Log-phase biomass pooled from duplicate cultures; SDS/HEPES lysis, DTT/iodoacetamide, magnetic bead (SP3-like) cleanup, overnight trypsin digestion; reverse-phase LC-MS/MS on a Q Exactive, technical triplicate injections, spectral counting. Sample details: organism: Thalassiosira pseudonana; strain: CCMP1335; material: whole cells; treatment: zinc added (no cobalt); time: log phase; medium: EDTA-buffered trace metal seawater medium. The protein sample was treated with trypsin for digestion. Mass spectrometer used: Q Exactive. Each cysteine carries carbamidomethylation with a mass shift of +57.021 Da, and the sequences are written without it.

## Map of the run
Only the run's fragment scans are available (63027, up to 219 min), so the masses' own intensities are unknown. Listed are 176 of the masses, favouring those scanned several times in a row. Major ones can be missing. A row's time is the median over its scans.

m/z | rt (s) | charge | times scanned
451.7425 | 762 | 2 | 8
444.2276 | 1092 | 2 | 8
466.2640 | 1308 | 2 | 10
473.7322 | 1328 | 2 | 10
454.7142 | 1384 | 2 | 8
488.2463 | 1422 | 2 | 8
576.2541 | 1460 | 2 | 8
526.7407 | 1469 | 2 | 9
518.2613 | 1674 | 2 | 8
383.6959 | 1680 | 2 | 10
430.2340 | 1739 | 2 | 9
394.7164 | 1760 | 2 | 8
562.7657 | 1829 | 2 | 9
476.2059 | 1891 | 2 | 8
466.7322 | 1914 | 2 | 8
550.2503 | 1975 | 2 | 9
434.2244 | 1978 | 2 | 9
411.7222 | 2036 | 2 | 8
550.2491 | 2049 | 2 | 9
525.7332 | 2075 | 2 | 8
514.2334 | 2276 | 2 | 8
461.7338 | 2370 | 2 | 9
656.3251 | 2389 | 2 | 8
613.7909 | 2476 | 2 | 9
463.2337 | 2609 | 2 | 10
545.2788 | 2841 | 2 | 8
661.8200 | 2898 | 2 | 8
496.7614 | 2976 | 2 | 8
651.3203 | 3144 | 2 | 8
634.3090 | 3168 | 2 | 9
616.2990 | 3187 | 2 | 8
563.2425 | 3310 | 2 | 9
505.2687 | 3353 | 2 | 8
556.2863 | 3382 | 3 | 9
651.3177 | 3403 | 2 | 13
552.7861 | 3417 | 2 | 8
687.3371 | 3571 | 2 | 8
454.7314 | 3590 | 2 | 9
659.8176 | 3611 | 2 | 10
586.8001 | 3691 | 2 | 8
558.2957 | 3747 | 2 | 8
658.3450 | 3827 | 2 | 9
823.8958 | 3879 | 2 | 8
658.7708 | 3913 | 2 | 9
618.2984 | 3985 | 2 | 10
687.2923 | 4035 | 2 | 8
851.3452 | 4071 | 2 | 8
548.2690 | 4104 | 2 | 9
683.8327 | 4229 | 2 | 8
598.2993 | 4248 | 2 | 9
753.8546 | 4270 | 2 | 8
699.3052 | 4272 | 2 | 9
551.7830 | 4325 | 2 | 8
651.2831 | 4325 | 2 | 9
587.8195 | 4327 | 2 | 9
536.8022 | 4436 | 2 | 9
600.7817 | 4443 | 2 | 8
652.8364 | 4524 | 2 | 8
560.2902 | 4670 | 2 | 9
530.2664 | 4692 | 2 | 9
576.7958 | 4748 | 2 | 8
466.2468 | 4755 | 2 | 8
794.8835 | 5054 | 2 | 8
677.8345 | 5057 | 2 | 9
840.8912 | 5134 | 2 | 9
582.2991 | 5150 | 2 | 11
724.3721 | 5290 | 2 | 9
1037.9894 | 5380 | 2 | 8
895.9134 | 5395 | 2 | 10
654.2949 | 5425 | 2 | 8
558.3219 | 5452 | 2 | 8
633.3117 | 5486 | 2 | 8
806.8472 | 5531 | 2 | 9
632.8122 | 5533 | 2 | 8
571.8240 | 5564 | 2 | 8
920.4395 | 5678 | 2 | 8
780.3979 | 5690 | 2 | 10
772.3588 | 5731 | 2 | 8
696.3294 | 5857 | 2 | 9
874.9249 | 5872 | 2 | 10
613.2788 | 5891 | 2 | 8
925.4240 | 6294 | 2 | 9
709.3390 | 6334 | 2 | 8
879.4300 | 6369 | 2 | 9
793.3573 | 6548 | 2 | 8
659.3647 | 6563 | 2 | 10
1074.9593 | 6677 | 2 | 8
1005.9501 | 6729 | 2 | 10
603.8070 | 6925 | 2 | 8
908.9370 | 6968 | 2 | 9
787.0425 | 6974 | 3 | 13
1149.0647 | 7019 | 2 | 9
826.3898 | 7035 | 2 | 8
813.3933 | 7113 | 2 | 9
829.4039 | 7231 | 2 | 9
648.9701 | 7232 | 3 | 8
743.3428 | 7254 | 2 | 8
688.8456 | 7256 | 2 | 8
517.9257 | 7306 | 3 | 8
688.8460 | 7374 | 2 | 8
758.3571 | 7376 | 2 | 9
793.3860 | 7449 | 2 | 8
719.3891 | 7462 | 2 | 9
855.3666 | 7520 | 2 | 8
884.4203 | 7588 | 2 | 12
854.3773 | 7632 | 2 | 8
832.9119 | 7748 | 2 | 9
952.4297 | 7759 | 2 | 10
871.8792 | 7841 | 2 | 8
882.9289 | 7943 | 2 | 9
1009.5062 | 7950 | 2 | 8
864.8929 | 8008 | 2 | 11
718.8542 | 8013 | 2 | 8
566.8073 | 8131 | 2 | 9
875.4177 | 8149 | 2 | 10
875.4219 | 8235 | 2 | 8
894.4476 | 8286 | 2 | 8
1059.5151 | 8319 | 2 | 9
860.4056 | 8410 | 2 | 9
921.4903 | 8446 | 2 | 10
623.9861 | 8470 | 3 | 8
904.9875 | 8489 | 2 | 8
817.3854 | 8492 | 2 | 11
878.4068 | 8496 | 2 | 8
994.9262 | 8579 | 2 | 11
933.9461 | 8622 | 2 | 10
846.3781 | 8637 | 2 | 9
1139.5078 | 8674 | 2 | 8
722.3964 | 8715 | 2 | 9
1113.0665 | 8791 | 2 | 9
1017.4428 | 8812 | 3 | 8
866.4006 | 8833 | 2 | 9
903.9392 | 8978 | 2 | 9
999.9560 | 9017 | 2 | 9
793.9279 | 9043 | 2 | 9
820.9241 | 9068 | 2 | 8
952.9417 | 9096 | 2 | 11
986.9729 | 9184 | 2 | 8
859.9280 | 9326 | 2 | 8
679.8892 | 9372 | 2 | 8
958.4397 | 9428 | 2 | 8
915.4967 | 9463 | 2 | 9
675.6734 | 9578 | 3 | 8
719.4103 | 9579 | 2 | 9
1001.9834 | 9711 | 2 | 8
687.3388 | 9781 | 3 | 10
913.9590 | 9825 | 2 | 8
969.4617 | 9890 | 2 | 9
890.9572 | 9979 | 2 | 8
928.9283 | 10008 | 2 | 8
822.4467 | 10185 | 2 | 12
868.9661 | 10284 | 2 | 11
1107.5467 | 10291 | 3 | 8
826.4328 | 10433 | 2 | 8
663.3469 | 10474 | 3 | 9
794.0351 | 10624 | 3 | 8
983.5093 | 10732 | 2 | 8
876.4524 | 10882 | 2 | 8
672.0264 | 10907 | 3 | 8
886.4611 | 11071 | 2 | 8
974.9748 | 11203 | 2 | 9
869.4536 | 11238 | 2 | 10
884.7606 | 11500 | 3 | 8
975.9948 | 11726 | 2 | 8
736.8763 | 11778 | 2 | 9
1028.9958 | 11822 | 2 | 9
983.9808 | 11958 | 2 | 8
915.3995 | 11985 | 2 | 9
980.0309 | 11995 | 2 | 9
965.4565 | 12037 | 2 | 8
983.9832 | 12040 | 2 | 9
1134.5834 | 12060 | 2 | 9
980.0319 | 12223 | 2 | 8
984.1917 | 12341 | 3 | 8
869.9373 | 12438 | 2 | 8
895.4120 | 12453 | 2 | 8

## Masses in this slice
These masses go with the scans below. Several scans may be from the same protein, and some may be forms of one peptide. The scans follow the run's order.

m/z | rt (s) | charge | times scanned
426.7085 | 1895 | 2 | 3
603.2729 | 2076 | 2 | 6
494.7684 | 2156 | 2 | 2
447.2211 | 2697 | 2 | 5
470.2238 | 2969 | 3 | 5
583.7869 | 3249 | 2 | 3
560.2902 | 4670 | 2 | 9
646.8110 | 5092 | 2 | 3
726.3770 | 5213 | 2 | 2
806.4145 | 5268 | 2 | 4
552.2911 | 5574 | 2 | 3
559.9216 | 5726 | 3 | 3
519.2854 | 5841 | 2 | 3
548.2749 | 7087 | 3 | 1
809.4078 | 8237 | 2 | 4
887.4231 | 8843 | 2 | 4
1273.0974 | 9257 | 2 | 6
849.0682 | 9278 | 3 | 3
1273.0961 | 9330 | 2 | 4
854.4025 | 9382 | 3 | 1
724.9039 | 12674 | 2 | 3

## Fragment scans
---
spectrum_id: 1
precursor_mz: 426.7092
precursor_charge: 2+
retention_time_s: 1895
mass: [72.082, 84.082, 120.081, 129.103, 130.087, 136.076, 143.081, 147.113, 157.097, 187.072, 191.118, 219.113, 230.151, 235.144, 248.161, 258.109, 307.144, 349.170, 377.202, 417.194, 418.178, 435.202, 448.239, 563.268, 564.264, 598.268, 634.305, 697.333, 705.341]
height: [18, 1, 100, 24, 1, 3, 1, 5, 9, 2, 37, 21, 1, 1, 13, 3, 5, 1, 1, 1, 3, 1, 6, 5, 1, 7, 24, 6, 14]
Peaks accounted for: {"147.11": "y1", "248.16": "y2", "377.20": "y3", "448.24": "y4", "563.27": "y5", "634.31": "y6", "705.34": "y7", "219.11": "b2", "129.10": "y1-18", "130.09": "y1-17", "230.15": "y2-18", "191.12": "a2", "143.08": "int AA", "187.07": "int AD", "258.11": "int AAD", "84.08": "Imm-K-17", "120.08": "Imm-F"}
First choice: FAADAETK
Confidence in the match: 99%
Lower-ranked matches: none in contention
Source protein: Phosphoglycerate kinase (THAPS_270304, B5YN92, Thalassiosira pseudonana)

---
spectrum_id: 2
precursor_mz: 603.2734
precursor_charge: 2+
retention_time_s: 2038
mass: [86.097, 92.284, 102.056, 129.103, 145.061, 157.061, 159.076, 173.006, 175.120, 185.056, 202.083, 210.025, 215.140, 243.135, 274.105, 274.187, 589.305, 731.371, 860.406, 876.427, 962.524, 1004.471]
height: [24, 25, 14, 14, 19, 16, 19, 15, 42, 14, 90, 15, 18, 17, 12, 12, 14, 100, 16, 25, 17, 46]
Peaks accounted for: {"175.12": "y1", "274.19": "y2", "731.37": "y7", "860.41": "y8", "1004.47": "y10", "202.08": "b2", "185.06": "b2-17", "145.06": "int SG", "274.11": "int SGE", "102.06": "Imm-E"}
First choice: SNSGEGGEDVVR
Confidence in the match: 90%
Lower-ranked matches: none in contention
Source protein: glutamate synthase (ferredoxin) (glsF, B8CE01, Thalassiosira pseudonana)

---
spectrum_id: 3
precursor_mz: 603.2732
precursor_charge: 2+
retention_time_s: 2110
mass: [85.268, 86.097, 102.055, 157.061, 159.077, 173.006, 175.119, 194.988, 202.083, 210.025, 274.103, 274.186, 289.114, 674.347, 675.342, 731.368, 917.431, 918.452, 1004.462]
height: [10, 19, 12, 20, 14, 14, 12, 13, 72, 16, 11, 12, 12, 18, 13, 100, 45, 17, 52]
Same precursor as scan 2. Recurring here: scan 2's b2, y1, y2, y7 and y10.
Peaks accounted for: {"175.12": "y1", "274.19": "y2", "674.35": "y6", "731.37": "y7", "917.43": "y9", "1004.46": "y10", "202.08": "b2", "289.11": "b3", "274.10": "int SGE", "102.06": "Imm-E"}
First choice: SNSGEGGEDVVR
Confidence in the match: 99%
Lower-ranked matches: none in contention
Source protein: glutamate synthase (ferredoxin) (glsF, B8CE01, Thalassiosira pseudonana)

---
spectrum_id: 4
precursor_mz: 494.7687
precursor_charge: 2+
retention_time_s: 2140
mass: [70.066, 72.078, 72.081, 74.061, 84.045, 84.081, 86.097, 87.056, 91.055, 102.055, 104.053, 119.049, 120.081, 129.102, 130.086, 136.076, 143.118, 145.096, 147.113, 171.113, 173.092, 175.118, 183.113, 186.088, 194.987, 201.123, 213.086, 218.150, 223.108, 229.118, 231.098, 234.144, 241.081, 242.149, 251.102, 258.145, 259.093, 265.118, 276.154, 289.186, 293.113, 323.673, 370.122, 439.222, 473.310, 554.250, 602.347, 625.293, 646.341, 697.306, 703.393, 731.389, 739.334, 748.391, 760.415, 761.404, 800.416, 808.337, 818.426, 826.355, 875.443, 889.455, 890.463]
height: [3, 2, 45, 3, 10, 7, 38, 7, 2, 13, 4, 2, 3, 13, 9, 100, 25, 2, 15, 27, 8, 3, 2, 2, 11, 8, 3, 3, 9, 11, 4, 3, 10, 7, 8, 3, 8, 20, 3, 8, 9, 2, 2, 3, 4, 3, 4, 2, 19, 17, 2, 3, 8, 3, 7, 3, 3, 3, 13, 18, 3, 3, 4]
Peaks accounted for: {"147.11": "y1", "234.14": "y2", "646.34": "y6", "323.67": "y6^2+", "818.43": "y8", "889.46": "y9", "171.11": "b2", "242.15": "b3", "129.10": "y1-18", "130.09": "y1-17", "800.42": "y8-18", "143.12": "a2", "70.07": "Imm-P", "72.08": "Imm-V", "74.06": "Imm-T", "84.05": "Imm-E-18", "84.08": "Imm-K-17", "102.06": "Imm-E", "890.46": "y9 iso1"}
First choice: VAATPESVSK
Confidence in the match: 98%
Lower-ranked matches: none in contention
Source protein: NAD(P) transhydrogenase, mitochondrial (THAPSDRAFT_8524, B8C9R3, Thalassiosira pseudonana)

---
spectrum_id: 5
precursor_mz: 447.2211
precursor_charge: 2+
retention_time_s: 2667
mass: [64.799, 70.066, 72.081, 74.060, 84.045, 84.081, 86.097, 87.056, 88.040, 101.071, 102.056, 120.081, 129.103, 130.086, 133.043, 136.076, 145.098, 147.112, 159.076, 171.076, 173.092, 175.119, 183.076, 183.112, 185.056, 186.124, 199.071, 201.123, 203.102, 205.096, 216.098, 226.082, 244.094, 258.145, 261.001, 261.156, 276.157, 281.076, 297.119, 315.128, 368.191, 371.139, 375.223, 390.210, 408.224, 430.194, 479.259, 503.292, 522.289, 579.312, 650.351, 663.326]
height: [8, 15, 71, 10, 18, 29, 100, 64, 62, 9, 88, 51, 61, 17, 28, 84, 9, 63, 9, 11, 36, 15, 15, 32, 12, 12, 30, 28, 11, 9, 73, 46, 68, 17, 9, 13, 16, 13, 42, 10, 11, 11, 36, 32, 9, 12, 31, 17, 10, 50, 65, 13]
Peaks accounted for: {"147.11": "y1", "276.16": "y2", "375.22": "y3", "522.29": "y4", "579.31": "y5", "650.35": "y6", "244.09": "b2", "315.13": "b3", "129.10": "y1-18", "130.09": "y1-17", "258.15": "y2-18", "226.08": "b2-18", "297.12": "b3-18", "87.06": "a1", "216.10": "a2", "205.10": "int GF", "72.08": "Imm-V", "84.05": "Imm-E-18", "84.08": "Imm-K-17", "102.06": "Imm-E", "120.08": "Imm-F"}
First choice: NEAGFVEK
Confidence in the match: 98%
Lower-ranked matches: none in contention
Source protein: Phosphoglycerate kinase (THAPS_270304, B5YN92, Thalassiosira pseudonana)

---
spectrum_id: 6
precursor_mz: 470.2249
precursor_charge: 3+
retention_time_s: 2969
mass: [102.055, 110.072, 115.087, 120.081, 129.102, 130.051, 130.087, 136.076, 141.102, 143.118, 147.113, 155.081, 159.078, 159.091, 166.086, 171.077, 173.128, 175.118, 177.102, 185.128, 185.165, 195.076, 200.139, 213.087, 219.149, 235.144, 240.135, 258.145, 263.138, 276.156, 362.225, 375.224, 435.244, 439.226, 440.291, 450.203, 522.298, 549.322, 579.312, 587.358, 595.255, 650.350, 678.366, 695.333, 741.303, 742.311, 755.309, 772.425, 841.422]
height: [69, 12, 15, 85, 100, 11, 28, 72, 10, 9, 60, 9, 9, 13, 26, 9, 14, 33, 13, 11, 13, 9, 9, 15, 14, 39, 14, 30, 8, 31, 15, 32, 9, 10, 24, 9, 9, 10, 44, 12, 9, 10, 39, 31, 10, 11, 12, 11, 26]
Relative to scan 5, the neutral mass is about 515.23 Da heavier. Shared peaks include scan 5's y1, y2, y3, y5 and y6.
Peaks accounted for: {"147.11": "y1", "276.16": "y2", "375.22": "y3", "579.31": "y5", "650.35": "y6", "129.10": "y1-18", "130.09": "y1-17", "258.15": "y2-18", "741.30": "b6-18", "102.06": "a1", "120.08": "Imm-F"}
First choice: EEEKNEAGFVEK
Confidence in the match: 99%
Lower-ranked matches: none in contention
Source protein: Phosphoglycerate kinase (THAPS_270304, B5YN92, Thalassiosira pseudonana)

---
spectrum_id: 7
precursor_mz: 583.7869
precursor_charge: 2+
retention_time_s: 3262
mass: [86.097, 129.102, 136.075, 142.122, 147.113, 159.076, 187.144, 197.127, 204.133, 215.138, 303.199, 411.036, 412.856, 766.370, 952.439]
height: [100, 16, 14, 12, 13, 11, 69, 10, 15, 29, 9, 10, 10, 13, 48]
Peaks accounted for: {"147.11": "y1", "204.13": "y2", "303.20": "y3", "766.37": "y7", "952.44": "y9", "215.14": "b2", "129.10": "y1-18", "197.13": "b2-18", "187.14": "a2", "159.08": "int TG", "86.10": "Imm-L/I", "136.08": "Imm-Y"}
First choice: LTGEANDYVGK
Confidence in the match: 99%
Lower-ranked matches: none in contention
Source protein: glutamate synthase (ferredoxin) (glsF, B8CE01, Thalassiosira pseudonana)

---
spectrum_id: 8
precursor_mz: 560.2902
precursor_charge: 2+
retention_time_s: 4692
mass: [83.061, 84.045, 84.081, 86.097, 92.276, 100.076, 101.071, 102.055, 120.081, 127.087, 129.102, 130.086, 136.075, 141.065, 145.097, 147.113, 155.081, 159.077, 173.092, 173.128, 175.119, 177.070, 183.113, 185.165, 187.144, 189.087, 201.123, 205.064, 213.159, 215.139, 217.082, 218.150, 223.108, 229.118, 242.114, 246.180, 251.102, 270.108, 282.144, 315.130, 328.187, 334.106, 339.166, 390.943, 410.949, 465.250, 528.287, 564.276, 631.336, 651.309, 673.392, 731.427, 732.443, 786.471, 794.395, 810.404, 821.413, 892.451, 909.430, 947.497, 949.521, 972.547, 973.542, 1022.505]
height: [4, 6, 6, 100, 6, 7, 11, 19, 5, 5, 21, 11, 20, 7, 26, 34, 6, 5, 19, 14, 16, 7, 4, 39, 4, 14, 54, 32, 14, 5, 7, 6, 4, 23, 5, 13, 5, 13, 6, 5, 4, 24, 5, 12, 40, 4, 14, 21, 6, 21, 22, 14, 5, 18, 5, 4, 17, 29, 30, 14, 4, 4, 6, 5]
Peaks accounted for: {"147.11": "y1", "246.18": "y2", "673.39": "y6", "786.47": "y7", "972.55": "y9", "205.06": "b2", "334.11": "b3", "129.10": "y1-18", "130.09": "y1-17", "328.19": "y6-18^2+", "141.07": "b2-64", "270.11": "b3-64", "177.07": "a2", "528.29": "precursor-64^2+", "315.13": "int GQE", "84.05": "Imm-E-18", "84.08": "Imm-K-17", "86.10": "Imm-L/I", "101.07": "Imm-Q", "102.06": "Imm-E"}
First choice: M[+15.9949]GELLGQEVK
Confidence in the match: 99%
Lower-ranked matches: none in contention
Source protein: Phosphoglycerate kinase (THAPS_270304, B5YN92, Thalassiosira pseudonana)
Probably mixed in: EVAGLSPYER, charge 2, m/z 560.78; its peaks: y1 175.12, b2 229.12, y4 564.28, y5 651.31, y7 821.41, y8 892.45

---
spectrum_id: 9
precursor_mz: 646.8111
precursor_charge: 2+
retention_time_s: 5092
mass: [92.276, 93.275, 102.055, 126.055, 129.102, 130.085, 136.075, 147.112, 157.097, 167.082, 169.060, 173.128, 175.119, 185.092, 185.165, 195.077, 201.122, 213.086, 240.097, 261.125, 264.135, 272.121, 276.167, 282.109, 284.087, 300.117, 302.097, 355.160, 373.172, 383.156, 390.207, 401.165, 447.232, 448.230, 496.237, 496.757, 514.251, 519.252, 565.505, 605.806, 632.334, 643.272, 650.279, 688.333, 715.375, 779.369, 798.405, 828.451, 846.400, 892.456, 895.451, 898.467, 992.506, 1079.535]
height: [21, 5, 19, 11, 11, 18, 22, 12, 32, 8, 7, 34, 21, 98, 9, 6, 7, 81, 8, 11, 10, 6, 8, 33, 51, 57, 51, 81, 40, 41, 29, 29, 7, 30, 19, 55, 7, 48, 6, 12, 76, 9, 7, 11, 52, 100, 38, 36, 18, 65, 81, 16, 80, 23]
Peaks accounted for: {"175.12": "y1", "276.17": "y2", "390.21": "y3", "519.25": "y4", "632.33": "y5", "779.37": "y6", "892.46": "y7", "302.10": "b3", "401.17": "b4", "514.25": "b5", "715.38": "y6-64", "828.45": "y7-64", "169.06": "b2-18", "284.09": "b3-18", "383.16": "b4-18", "496.24": "b5-18", "643.27": "b6-18", "102.06": "a1", "373.17": "a4", "272.12": "int GDV"}
First choice: EGDVIM[+15.9949]LENTR
Confidence in the match: 99%
Lower-ranked matches: none in contention
Source protein: Phosphoglycerate kinase (THAPS_270304, B5YN92, Thalassiosira pseudonana)

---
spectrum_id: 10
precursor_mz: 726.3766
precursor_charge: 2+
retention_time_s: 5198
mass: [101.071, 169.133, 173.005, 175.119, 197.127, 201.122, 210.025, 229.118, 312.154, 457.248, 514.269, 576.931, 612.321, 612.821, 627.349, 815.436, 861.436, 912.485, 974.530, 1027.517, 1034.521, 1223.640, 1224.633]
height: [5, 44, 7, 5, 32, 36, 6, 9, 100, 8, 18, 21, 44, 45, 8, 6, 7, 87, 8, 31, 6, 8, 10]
Peaks accounted for: {"175.12": "y1", "457.25": "y4", "514.27": "y5", "627.35": "y6", "815.44": "y8", "912.49": "y9", "1027.52": "y10", "1223.64": "y12", "612.32": "y12^2+", "229.12": "b2", "201.12": "a2", "169.13": "int VP-28", "197.13": "int VP", "312.15": "int PVD", "612.82": "y12^2+ iso1", "1224.63": "y12 iso1"}
First choice: EVPVDPSTLGPNAR
Confidence in the match: 99%
Lower-ranked matches: none in contention
Source protein: glutamate synthase (ferredoxin) (glsF, B8CE01, Thalassiosira pseudonana)

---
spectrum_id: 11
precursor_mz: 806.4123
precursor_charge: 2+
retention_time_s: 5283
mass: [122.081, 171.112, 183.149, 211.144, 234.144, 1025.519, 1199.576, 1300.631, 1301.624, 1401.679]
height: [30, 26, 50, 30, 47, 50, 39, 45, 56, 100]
Peaks accounted for: {"234.14": "y2", "1025.52": "y9", "1199.58": "y11", "1300.63": "y12", "1401.68": "y13", "211.14": "b2", "183.15": "a2", "1301.62": "y12 iso1"}
First choice: LPTTSSSLYSNNISK
Confidence in the match: 90%
Lower-ranked matches: none in contention
Source protein: NAD(P) transhydrogenase, mitochondrial (THAPSDRAFT_8524, B8C9R3, Thalassiosira pseudonana)

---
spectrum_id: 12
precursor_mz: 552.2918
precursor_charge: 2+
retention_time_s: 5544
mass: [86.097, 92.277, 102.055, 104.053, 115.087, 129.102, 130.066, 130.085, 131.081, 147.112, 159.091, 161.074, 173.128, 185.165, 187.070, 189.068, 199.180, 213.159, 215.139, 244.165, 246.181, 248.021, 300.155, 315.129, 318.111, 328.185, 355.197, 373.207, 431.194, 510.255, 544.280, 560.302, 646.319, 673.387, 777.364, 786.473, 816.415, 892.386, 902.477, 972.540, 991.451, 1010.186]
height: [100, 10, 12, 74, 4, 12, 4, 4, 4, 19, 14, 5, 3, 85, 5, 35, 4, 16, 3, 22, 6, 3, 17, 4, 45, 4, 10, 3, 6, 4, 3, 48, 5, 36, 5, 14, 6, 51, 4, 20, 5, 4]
Against scan 8, the neutral mass is about 16.00 Da lighter. Recurring here: that scan's y1, y2, y6, y7 and y9. Shifted by that mass: that scan's b2 to 189.07, b3 to 318.11.
Peaks accounted for: {"147.11": "y1", "246.18": "y2", "560.30": "y5", "673.39": "y6", "786.47": "y7", "972.54": "y9", "189.07": "b2", "318.11": "b3", "431.19": "b4", "544.28": "b5", "129.10": "y1-18", "130.09": "y1-17", "161.07": "a2", "187.07": "int GE", "300.16": "int GEL", "315.13": "int GQE", "86.10": "Imm-L/I", "102.06": "Imm-E", "104.05": "Imm-M"}
First choice: MGELLGQEVK
Confidence in the match: 99%
Lower-ranked matches: none in contention
Source protein: Phosphoglycerate kinase (THAPS_270304, B5YN92, Thalassiosira pseudonana)
Probably mixed in: LVDMCIEPK, charge 2, m/z 552.77; its peaks: b2 213.16, y2 244.17, b3 328.19, y3 373.21, y5 646.32, y6 777.36, y7 892.39, y8 991.45

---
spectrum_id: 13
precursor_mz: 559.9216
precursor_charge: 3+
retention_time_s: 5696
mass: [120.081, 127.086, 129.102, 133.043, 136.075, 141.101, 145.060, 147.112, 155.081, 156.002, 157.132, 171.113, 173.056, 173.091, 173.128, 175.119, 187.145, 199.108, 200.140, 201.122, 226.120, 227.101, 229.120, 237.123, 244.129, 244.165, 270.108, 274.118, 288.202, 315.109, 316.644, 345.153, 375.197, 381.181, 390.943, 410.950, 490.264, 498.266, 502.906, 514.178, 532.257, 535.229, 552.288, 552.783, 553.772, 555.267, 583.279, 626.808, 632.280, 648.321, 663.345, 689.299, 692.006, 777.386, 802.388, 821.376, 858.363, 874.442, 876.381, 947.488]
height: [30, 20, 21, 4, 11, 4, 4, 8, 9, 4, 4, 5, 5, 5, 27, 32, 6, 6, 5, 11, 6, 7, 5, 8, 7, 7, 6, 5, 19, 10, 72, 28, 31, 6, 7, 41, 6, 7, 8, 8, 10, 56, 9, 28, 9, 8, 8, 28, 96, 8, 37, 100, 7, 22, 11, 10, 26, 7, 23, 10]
Peaks accounted for: {"175.12": "y1", "375.20": "y3", "535.23": "y4", "632.28": "y5", "316.64": "y5^2+", "689.30": "y6", "345.15": "y6^2+", "802.39": "y7", "173.06": "b2", "270.11": "b3", "514.18": "b5", "876.38": "b8", "858.36": "b8-18", "145.06": "a2", "127.09": "int GP-28", "155.08": "int GP", "171.11": "int LG", "173.13": "int SL-28", "199.11": "int PE-28", "201.12": "int SL", "227.10": "int PE", "244.13": "int DK", "315.11": "int GPC", "120.08": "Imm-F", "133.04": "Imm-C(cam)"}
First choice: DGPEDKFSLGPCAER
Confidence in the match: 99%
Lower-ranked matches: none in contention
Source protein: Phosphoglycerate kinase (THAPS_270304, B5YN92, Thalassiosira pseudonana)

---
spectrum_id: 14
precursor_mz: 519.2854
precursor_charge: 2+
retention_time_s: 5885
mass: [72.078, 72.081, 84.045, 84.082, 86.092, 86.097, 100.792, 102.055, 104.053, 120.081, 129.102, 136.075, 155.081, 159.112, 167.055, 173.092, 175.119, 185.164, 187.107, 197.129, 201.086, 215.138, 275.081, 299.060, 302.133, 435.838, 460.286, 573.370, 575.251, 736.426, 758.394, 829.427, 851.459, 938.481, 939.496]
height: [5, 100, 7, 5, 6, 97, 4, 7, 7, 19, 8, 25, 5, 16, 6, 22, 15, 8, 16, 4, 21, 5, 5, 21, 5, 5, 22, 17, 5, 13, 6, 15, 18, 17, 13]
Peaks accounted for: {"175.12": "y1", "460.29": "y4", "573.37": "y5", "736.43": "y6", "851.46": "y7", "187.11": "b2", "302.13": "b3", "159.11": "a2", "155.08": "int AT-18", "173.09": "int AT", "197.13": "int TL-18", "215.14": "int TL", "72.08": "Imm-V", "86.10": "Imm-L/I", "136.08": "Imm-Y"}
First choice: VSDYIATLR
Confidence in the match: 99%
Lower-ranked matches: none in contention
Source protein: glutamate synthase (ferredoxin) (glsF, B8CE01, Thalassiosira pseudonana)

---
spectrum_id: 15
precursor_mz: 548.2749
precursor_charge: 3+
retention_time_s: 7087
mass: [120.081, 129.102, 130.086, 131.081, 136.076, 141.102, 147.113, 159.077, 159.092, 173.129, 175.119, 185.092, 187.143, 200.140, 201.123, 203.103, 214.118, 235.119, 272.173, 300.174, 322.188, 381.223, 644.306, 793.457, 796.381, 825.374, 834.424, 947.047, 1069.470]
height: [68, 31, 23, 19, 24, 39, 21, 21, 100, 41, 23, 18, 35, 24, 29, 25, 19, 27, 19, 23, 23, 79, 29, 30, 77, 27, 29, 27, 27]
Peaks accounted for: nothing assigned
First choice: unknown

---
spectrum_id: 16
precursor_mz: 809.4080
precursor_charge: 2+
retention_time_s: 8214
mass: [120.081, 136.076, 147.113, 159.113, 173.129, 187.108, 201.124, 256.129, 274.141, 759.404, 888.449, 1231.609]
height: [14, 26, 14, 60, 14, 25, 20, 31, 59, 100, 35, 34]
Peaks accounted for: {"147.11": "y1", "759.40": "y7", "888.45": "y8", "1231.61": "y11", "187.11": "b2", "274.14": "b3", "256.13": "b3-18", "159.11": "a2", "173.13": "int SI-28", "201.12": "int SI"}
First choice: SVSIDEVEPAAEIMK
Confidence in the match: 90%
Lower-ranked matches: none in contention
Source protein: glutamate synthase (ferredoxin) (glsF, B8CE01, Thalassiosira pseudonana)

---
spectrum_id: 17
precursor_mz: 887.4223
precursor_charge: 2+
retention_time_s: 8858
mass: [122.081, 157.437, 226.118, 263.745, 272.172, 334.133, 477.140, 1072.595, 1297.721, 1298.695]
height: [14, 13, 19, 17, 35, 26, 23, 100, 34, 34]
Peaks accounted for: {"272.17": "y2", "1072.60": "y10", "1297.72": "y12", "477.14": "b4", "226.12": "int PQ"}
First choice: SDNCPQPGVGMVFLPR
Confidence in the match: 60%
Lower-ranked matches: none in contention
Source protein: glutamate synthase (ferredoxin) (glsF, B8CE01, Thalassiosira pseudonana), if the peptide is right

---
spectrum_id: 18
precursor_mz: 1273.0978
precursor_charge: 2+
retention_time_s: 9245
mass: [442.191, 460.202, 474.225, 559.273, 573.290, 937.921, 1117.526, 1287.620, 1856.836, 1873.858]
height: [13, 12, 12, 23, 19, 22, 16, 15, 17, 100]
Peaks accounted for: {"1117.53": "y11", "1287.62": "y13", "1873.86": "y18", "559.27": "b6", "1856.84": "y18-17"}
First choice: VVSSDAIPDGWMGLDNGPASTAEQK
Confidence in the match: 60%
Lower-ranked matches: none in contention
Source protein: Phosphoglycerate kinase (THAPS_270304, B5YN92, Thalassiosira pseudonana), if the peptide is right

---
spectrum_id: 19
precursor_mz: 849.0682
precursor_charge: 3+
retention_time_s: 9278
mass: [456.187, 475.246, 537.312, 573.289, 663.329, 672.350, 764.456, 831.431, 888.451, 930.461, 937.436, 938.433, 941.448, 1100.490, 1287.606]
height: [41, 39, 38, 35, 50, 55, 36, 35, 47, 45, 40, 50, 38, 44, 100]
Peaks accounted for: {"475.25": "y4", "663.33": "y6", "831.43": "y8", "888.45": "y9", "1287.61": "y13", "937.44": "y18^2+", "672.35": "b7", "941.45": "b10", "1100.49": "y11-17", "456.19": "int PDGW"}
First choice: VVSSDAIPDGWMGLDNGPASTAEQK
Confidence in the match: 90%
Lower-ranked matches: none in contention
Source protein: Phosphoglycerate kinase (THAPS_270304, B5YN92, Thalassiosira pseudonana)

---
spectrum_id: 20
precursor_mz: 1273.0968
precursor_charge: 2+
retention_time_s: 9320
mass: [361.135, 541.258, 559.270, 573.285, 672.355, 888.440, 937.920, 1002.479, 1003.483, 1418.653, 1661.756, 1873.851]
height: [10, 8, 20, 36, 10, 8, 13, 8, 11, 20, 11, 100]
Peaks accounted for: {"888.44": "y9", "1002.48": "y10", "1418.65": "y14", "1661.76": "y16", "559.27": "b6", "672.36": "b7", "541.26": "b6-18", "361.14": "int SSDA"}
First choice: VVSSDAIPDGWMGLDNGPASTAEQK
Confidence in the match: 90%
Lower-ranked matches: none in contention
Source protein: Phosphoglycerate kinase (THAPS_270304, B5YN92, Thalassiosira pseudonana)

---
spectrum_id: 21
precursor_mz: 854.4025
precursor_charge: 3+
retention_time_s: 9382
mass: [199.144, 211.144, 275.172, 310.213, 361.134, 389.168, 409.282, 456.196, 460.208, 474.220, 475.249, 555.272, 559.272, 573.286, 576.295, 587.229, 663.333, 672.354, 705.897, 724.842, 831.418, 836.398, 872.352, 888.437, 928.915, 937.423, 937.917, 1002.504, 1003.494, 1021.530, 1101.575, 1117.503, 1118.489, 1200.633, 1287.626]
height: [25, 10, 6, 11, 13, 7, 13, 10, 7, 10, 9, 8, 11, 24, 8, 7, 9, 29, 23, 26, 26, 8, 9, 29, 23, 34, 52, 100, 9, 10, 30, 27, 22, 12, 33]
Against scan 19, the neutral mass is about 16.00 Da heavier. The peaks in common include that scan's b7, y4, y6, y8, y9 and y13.
Peaks accounted for: {"275.17": "y2", "475.25": "y4", "576.30": "y5", "663.33": "y6", "831.42": "y8", "888.44": "y9", "1117.50": "y11", "1287.63": "y13", "199.14": "b2", "559.27": "b6", "672.35": "b7", "211.14": "int IP", "361.13": "int SSDA", "389.17": "int VSSD"}
First choice: VVSSDAIPDGWM[+15.9949]GLDNGPASTAEQK
Confidence in the match: 99%
Lower-ranked matches: none in contention
Source protein: Phosphoglycerate kinase (THAPS_270304, B5YN92, Thalassiosira pseudonana)

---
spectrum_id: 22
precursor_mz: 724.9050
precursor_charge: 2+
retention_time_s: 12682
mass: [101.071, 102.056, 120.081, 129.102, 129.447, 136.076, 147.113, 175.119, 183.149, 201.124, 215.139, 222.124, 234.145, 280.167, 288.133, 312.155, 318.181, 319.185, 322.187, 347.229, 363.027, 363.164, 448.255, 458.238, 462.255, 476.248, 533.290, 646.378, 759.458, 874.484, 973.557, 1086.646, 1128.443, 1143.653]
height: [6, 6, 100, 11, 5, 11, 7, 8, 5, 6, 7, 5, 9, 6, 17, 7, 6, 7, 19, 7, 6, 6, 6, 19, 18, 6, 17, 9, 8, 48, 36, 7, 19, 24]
Peaks accounted for: {"147.11": "y1", "234.15": "y2", "347.23": "y3", "462.26": "y4", "533.29": "y5", "646.38": "y6", "759.46": "y7", "874.48": "y8", "973.56": "y9", "1086.65": "y10", "1143.65": "y11", "363.16": "b4", "476.25": "b5", "129.10": "y1-18", "288.13": "b3-18", "458.24": "b5-18", "448.26": "a5", "201.12": "int LS", "318.18": "int FGL", "120.08": "Imm-F"}
First choice: GTFGLVDILADLSK
Confidence in the match: 99%
Lower-ranked matches: none in contention
Source protein: Phosphoglycerate kinase (THAPS_270304, B5YN92, Thalassiosira pseudonana)

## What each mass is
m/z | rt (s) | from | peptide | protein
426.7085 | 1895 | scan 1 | FAADAETK | Phosphoglycerate kinase (B5YN92)
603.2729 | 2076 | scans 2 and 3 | SNSGEGGEDVVR | glsF
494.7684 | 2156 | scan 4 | VAATPESVSK | NAD(P) transhydrogenase, mitochondrial (B8C9R3)
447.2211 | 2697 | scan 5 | NEAGFVEK | Phosphoglycerate kinase (B5YN92)
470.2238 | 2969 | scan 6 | EEEKNEAGFVEK | Phosphoglycerate kinase (B5YN92)
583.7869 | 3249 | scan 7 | LTGEANDYVGK | glsF
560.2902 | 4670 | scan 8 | M[+15.9949]GELLGQEVK | Phosphoglycerate kinase (B5YN92)
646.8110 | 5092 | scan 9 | EGDVIM[+15.9949]LENTR | Phosphoglycerate kinase (B5YN92)
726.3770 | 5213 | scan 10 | EVPVDPSTLGPNAR | glsF
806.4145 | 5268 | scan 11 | LPTTSSSLYSNNISK | NAD(P) transhydrogenase, mitochondrial (B8C9R3)
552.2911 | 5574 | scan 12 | MGELLGQEVK | Phosphoglycerate kinase (B5YN92)
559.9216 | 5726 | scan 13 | DGPEDKFSLGPCAER | Phosphoglycerate kinase (B5YN92)
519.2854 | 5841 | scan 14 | VSDYIATLR | glsF
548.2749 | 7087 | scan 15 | not assigned | -
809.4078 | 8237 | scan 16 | SVSIDEVEPAAEIMK | glsF
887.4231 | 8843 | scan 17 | SDNCPQPGVGMVFLPR (uncertain) | glsF, if the peptide is right
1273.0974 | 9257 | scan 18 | VVSSDAIPDGWMGLDNGPASTAEQK (uncertain) | Phosphoglycerate kinase (B5YN92), if the peptide is right
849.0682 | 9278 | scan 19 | VVSSDAIPDGWMGLDNGPASTAEQK | Phosphoglycerate kinase (B5YN92)
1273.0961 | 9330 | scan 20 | VVSSDAIPDGWMGLDNGPASTAEQK | Phosphoglycerate kinase (B5YN92)
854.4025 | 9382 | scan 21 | VVSSDAIPDGWM[+15.9949]GLDNGPASTAEQK | Phosphoglycerate kinase (B5YN92)
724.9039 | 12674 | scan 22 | GTFGLVDILADLSK | Phosphoglycerate kinase (B5YN92)

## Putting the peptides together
- Scans 1, 5, 6, 8, 9, 12, 13, 19, 20, 21 and 22: 8 peptides of Phosphoglycerate kinase (THAPS_270304, B5YN92, Thalassiosira pseudonana). These scans cover residues 108-132, 151-161, 165-176, 316-348 and 374-387 of its 441 residues. Scan 18 may belong here too.
- Scans 2, 3, 7, 10, 14 and 16: 5 peptides of glutamate synthase (ferredoxin) (glsF, B8CE01, Thalassiosira pseudonana). These scans cover residues 192-205, 954-968, 999-1010, 1084-1092 and 1428-1438 of its 1647 residues. Scan 17 may belong here too.
- Scans 4 and 11: 2 peptides of NAD(P) transhydrogenase, mitochondrial (THAPSDRAFT_8524, B8C9R3, Thalassiosira pseudonana). These scans cover residues 75-84 and 379-393 of its 1071 residues.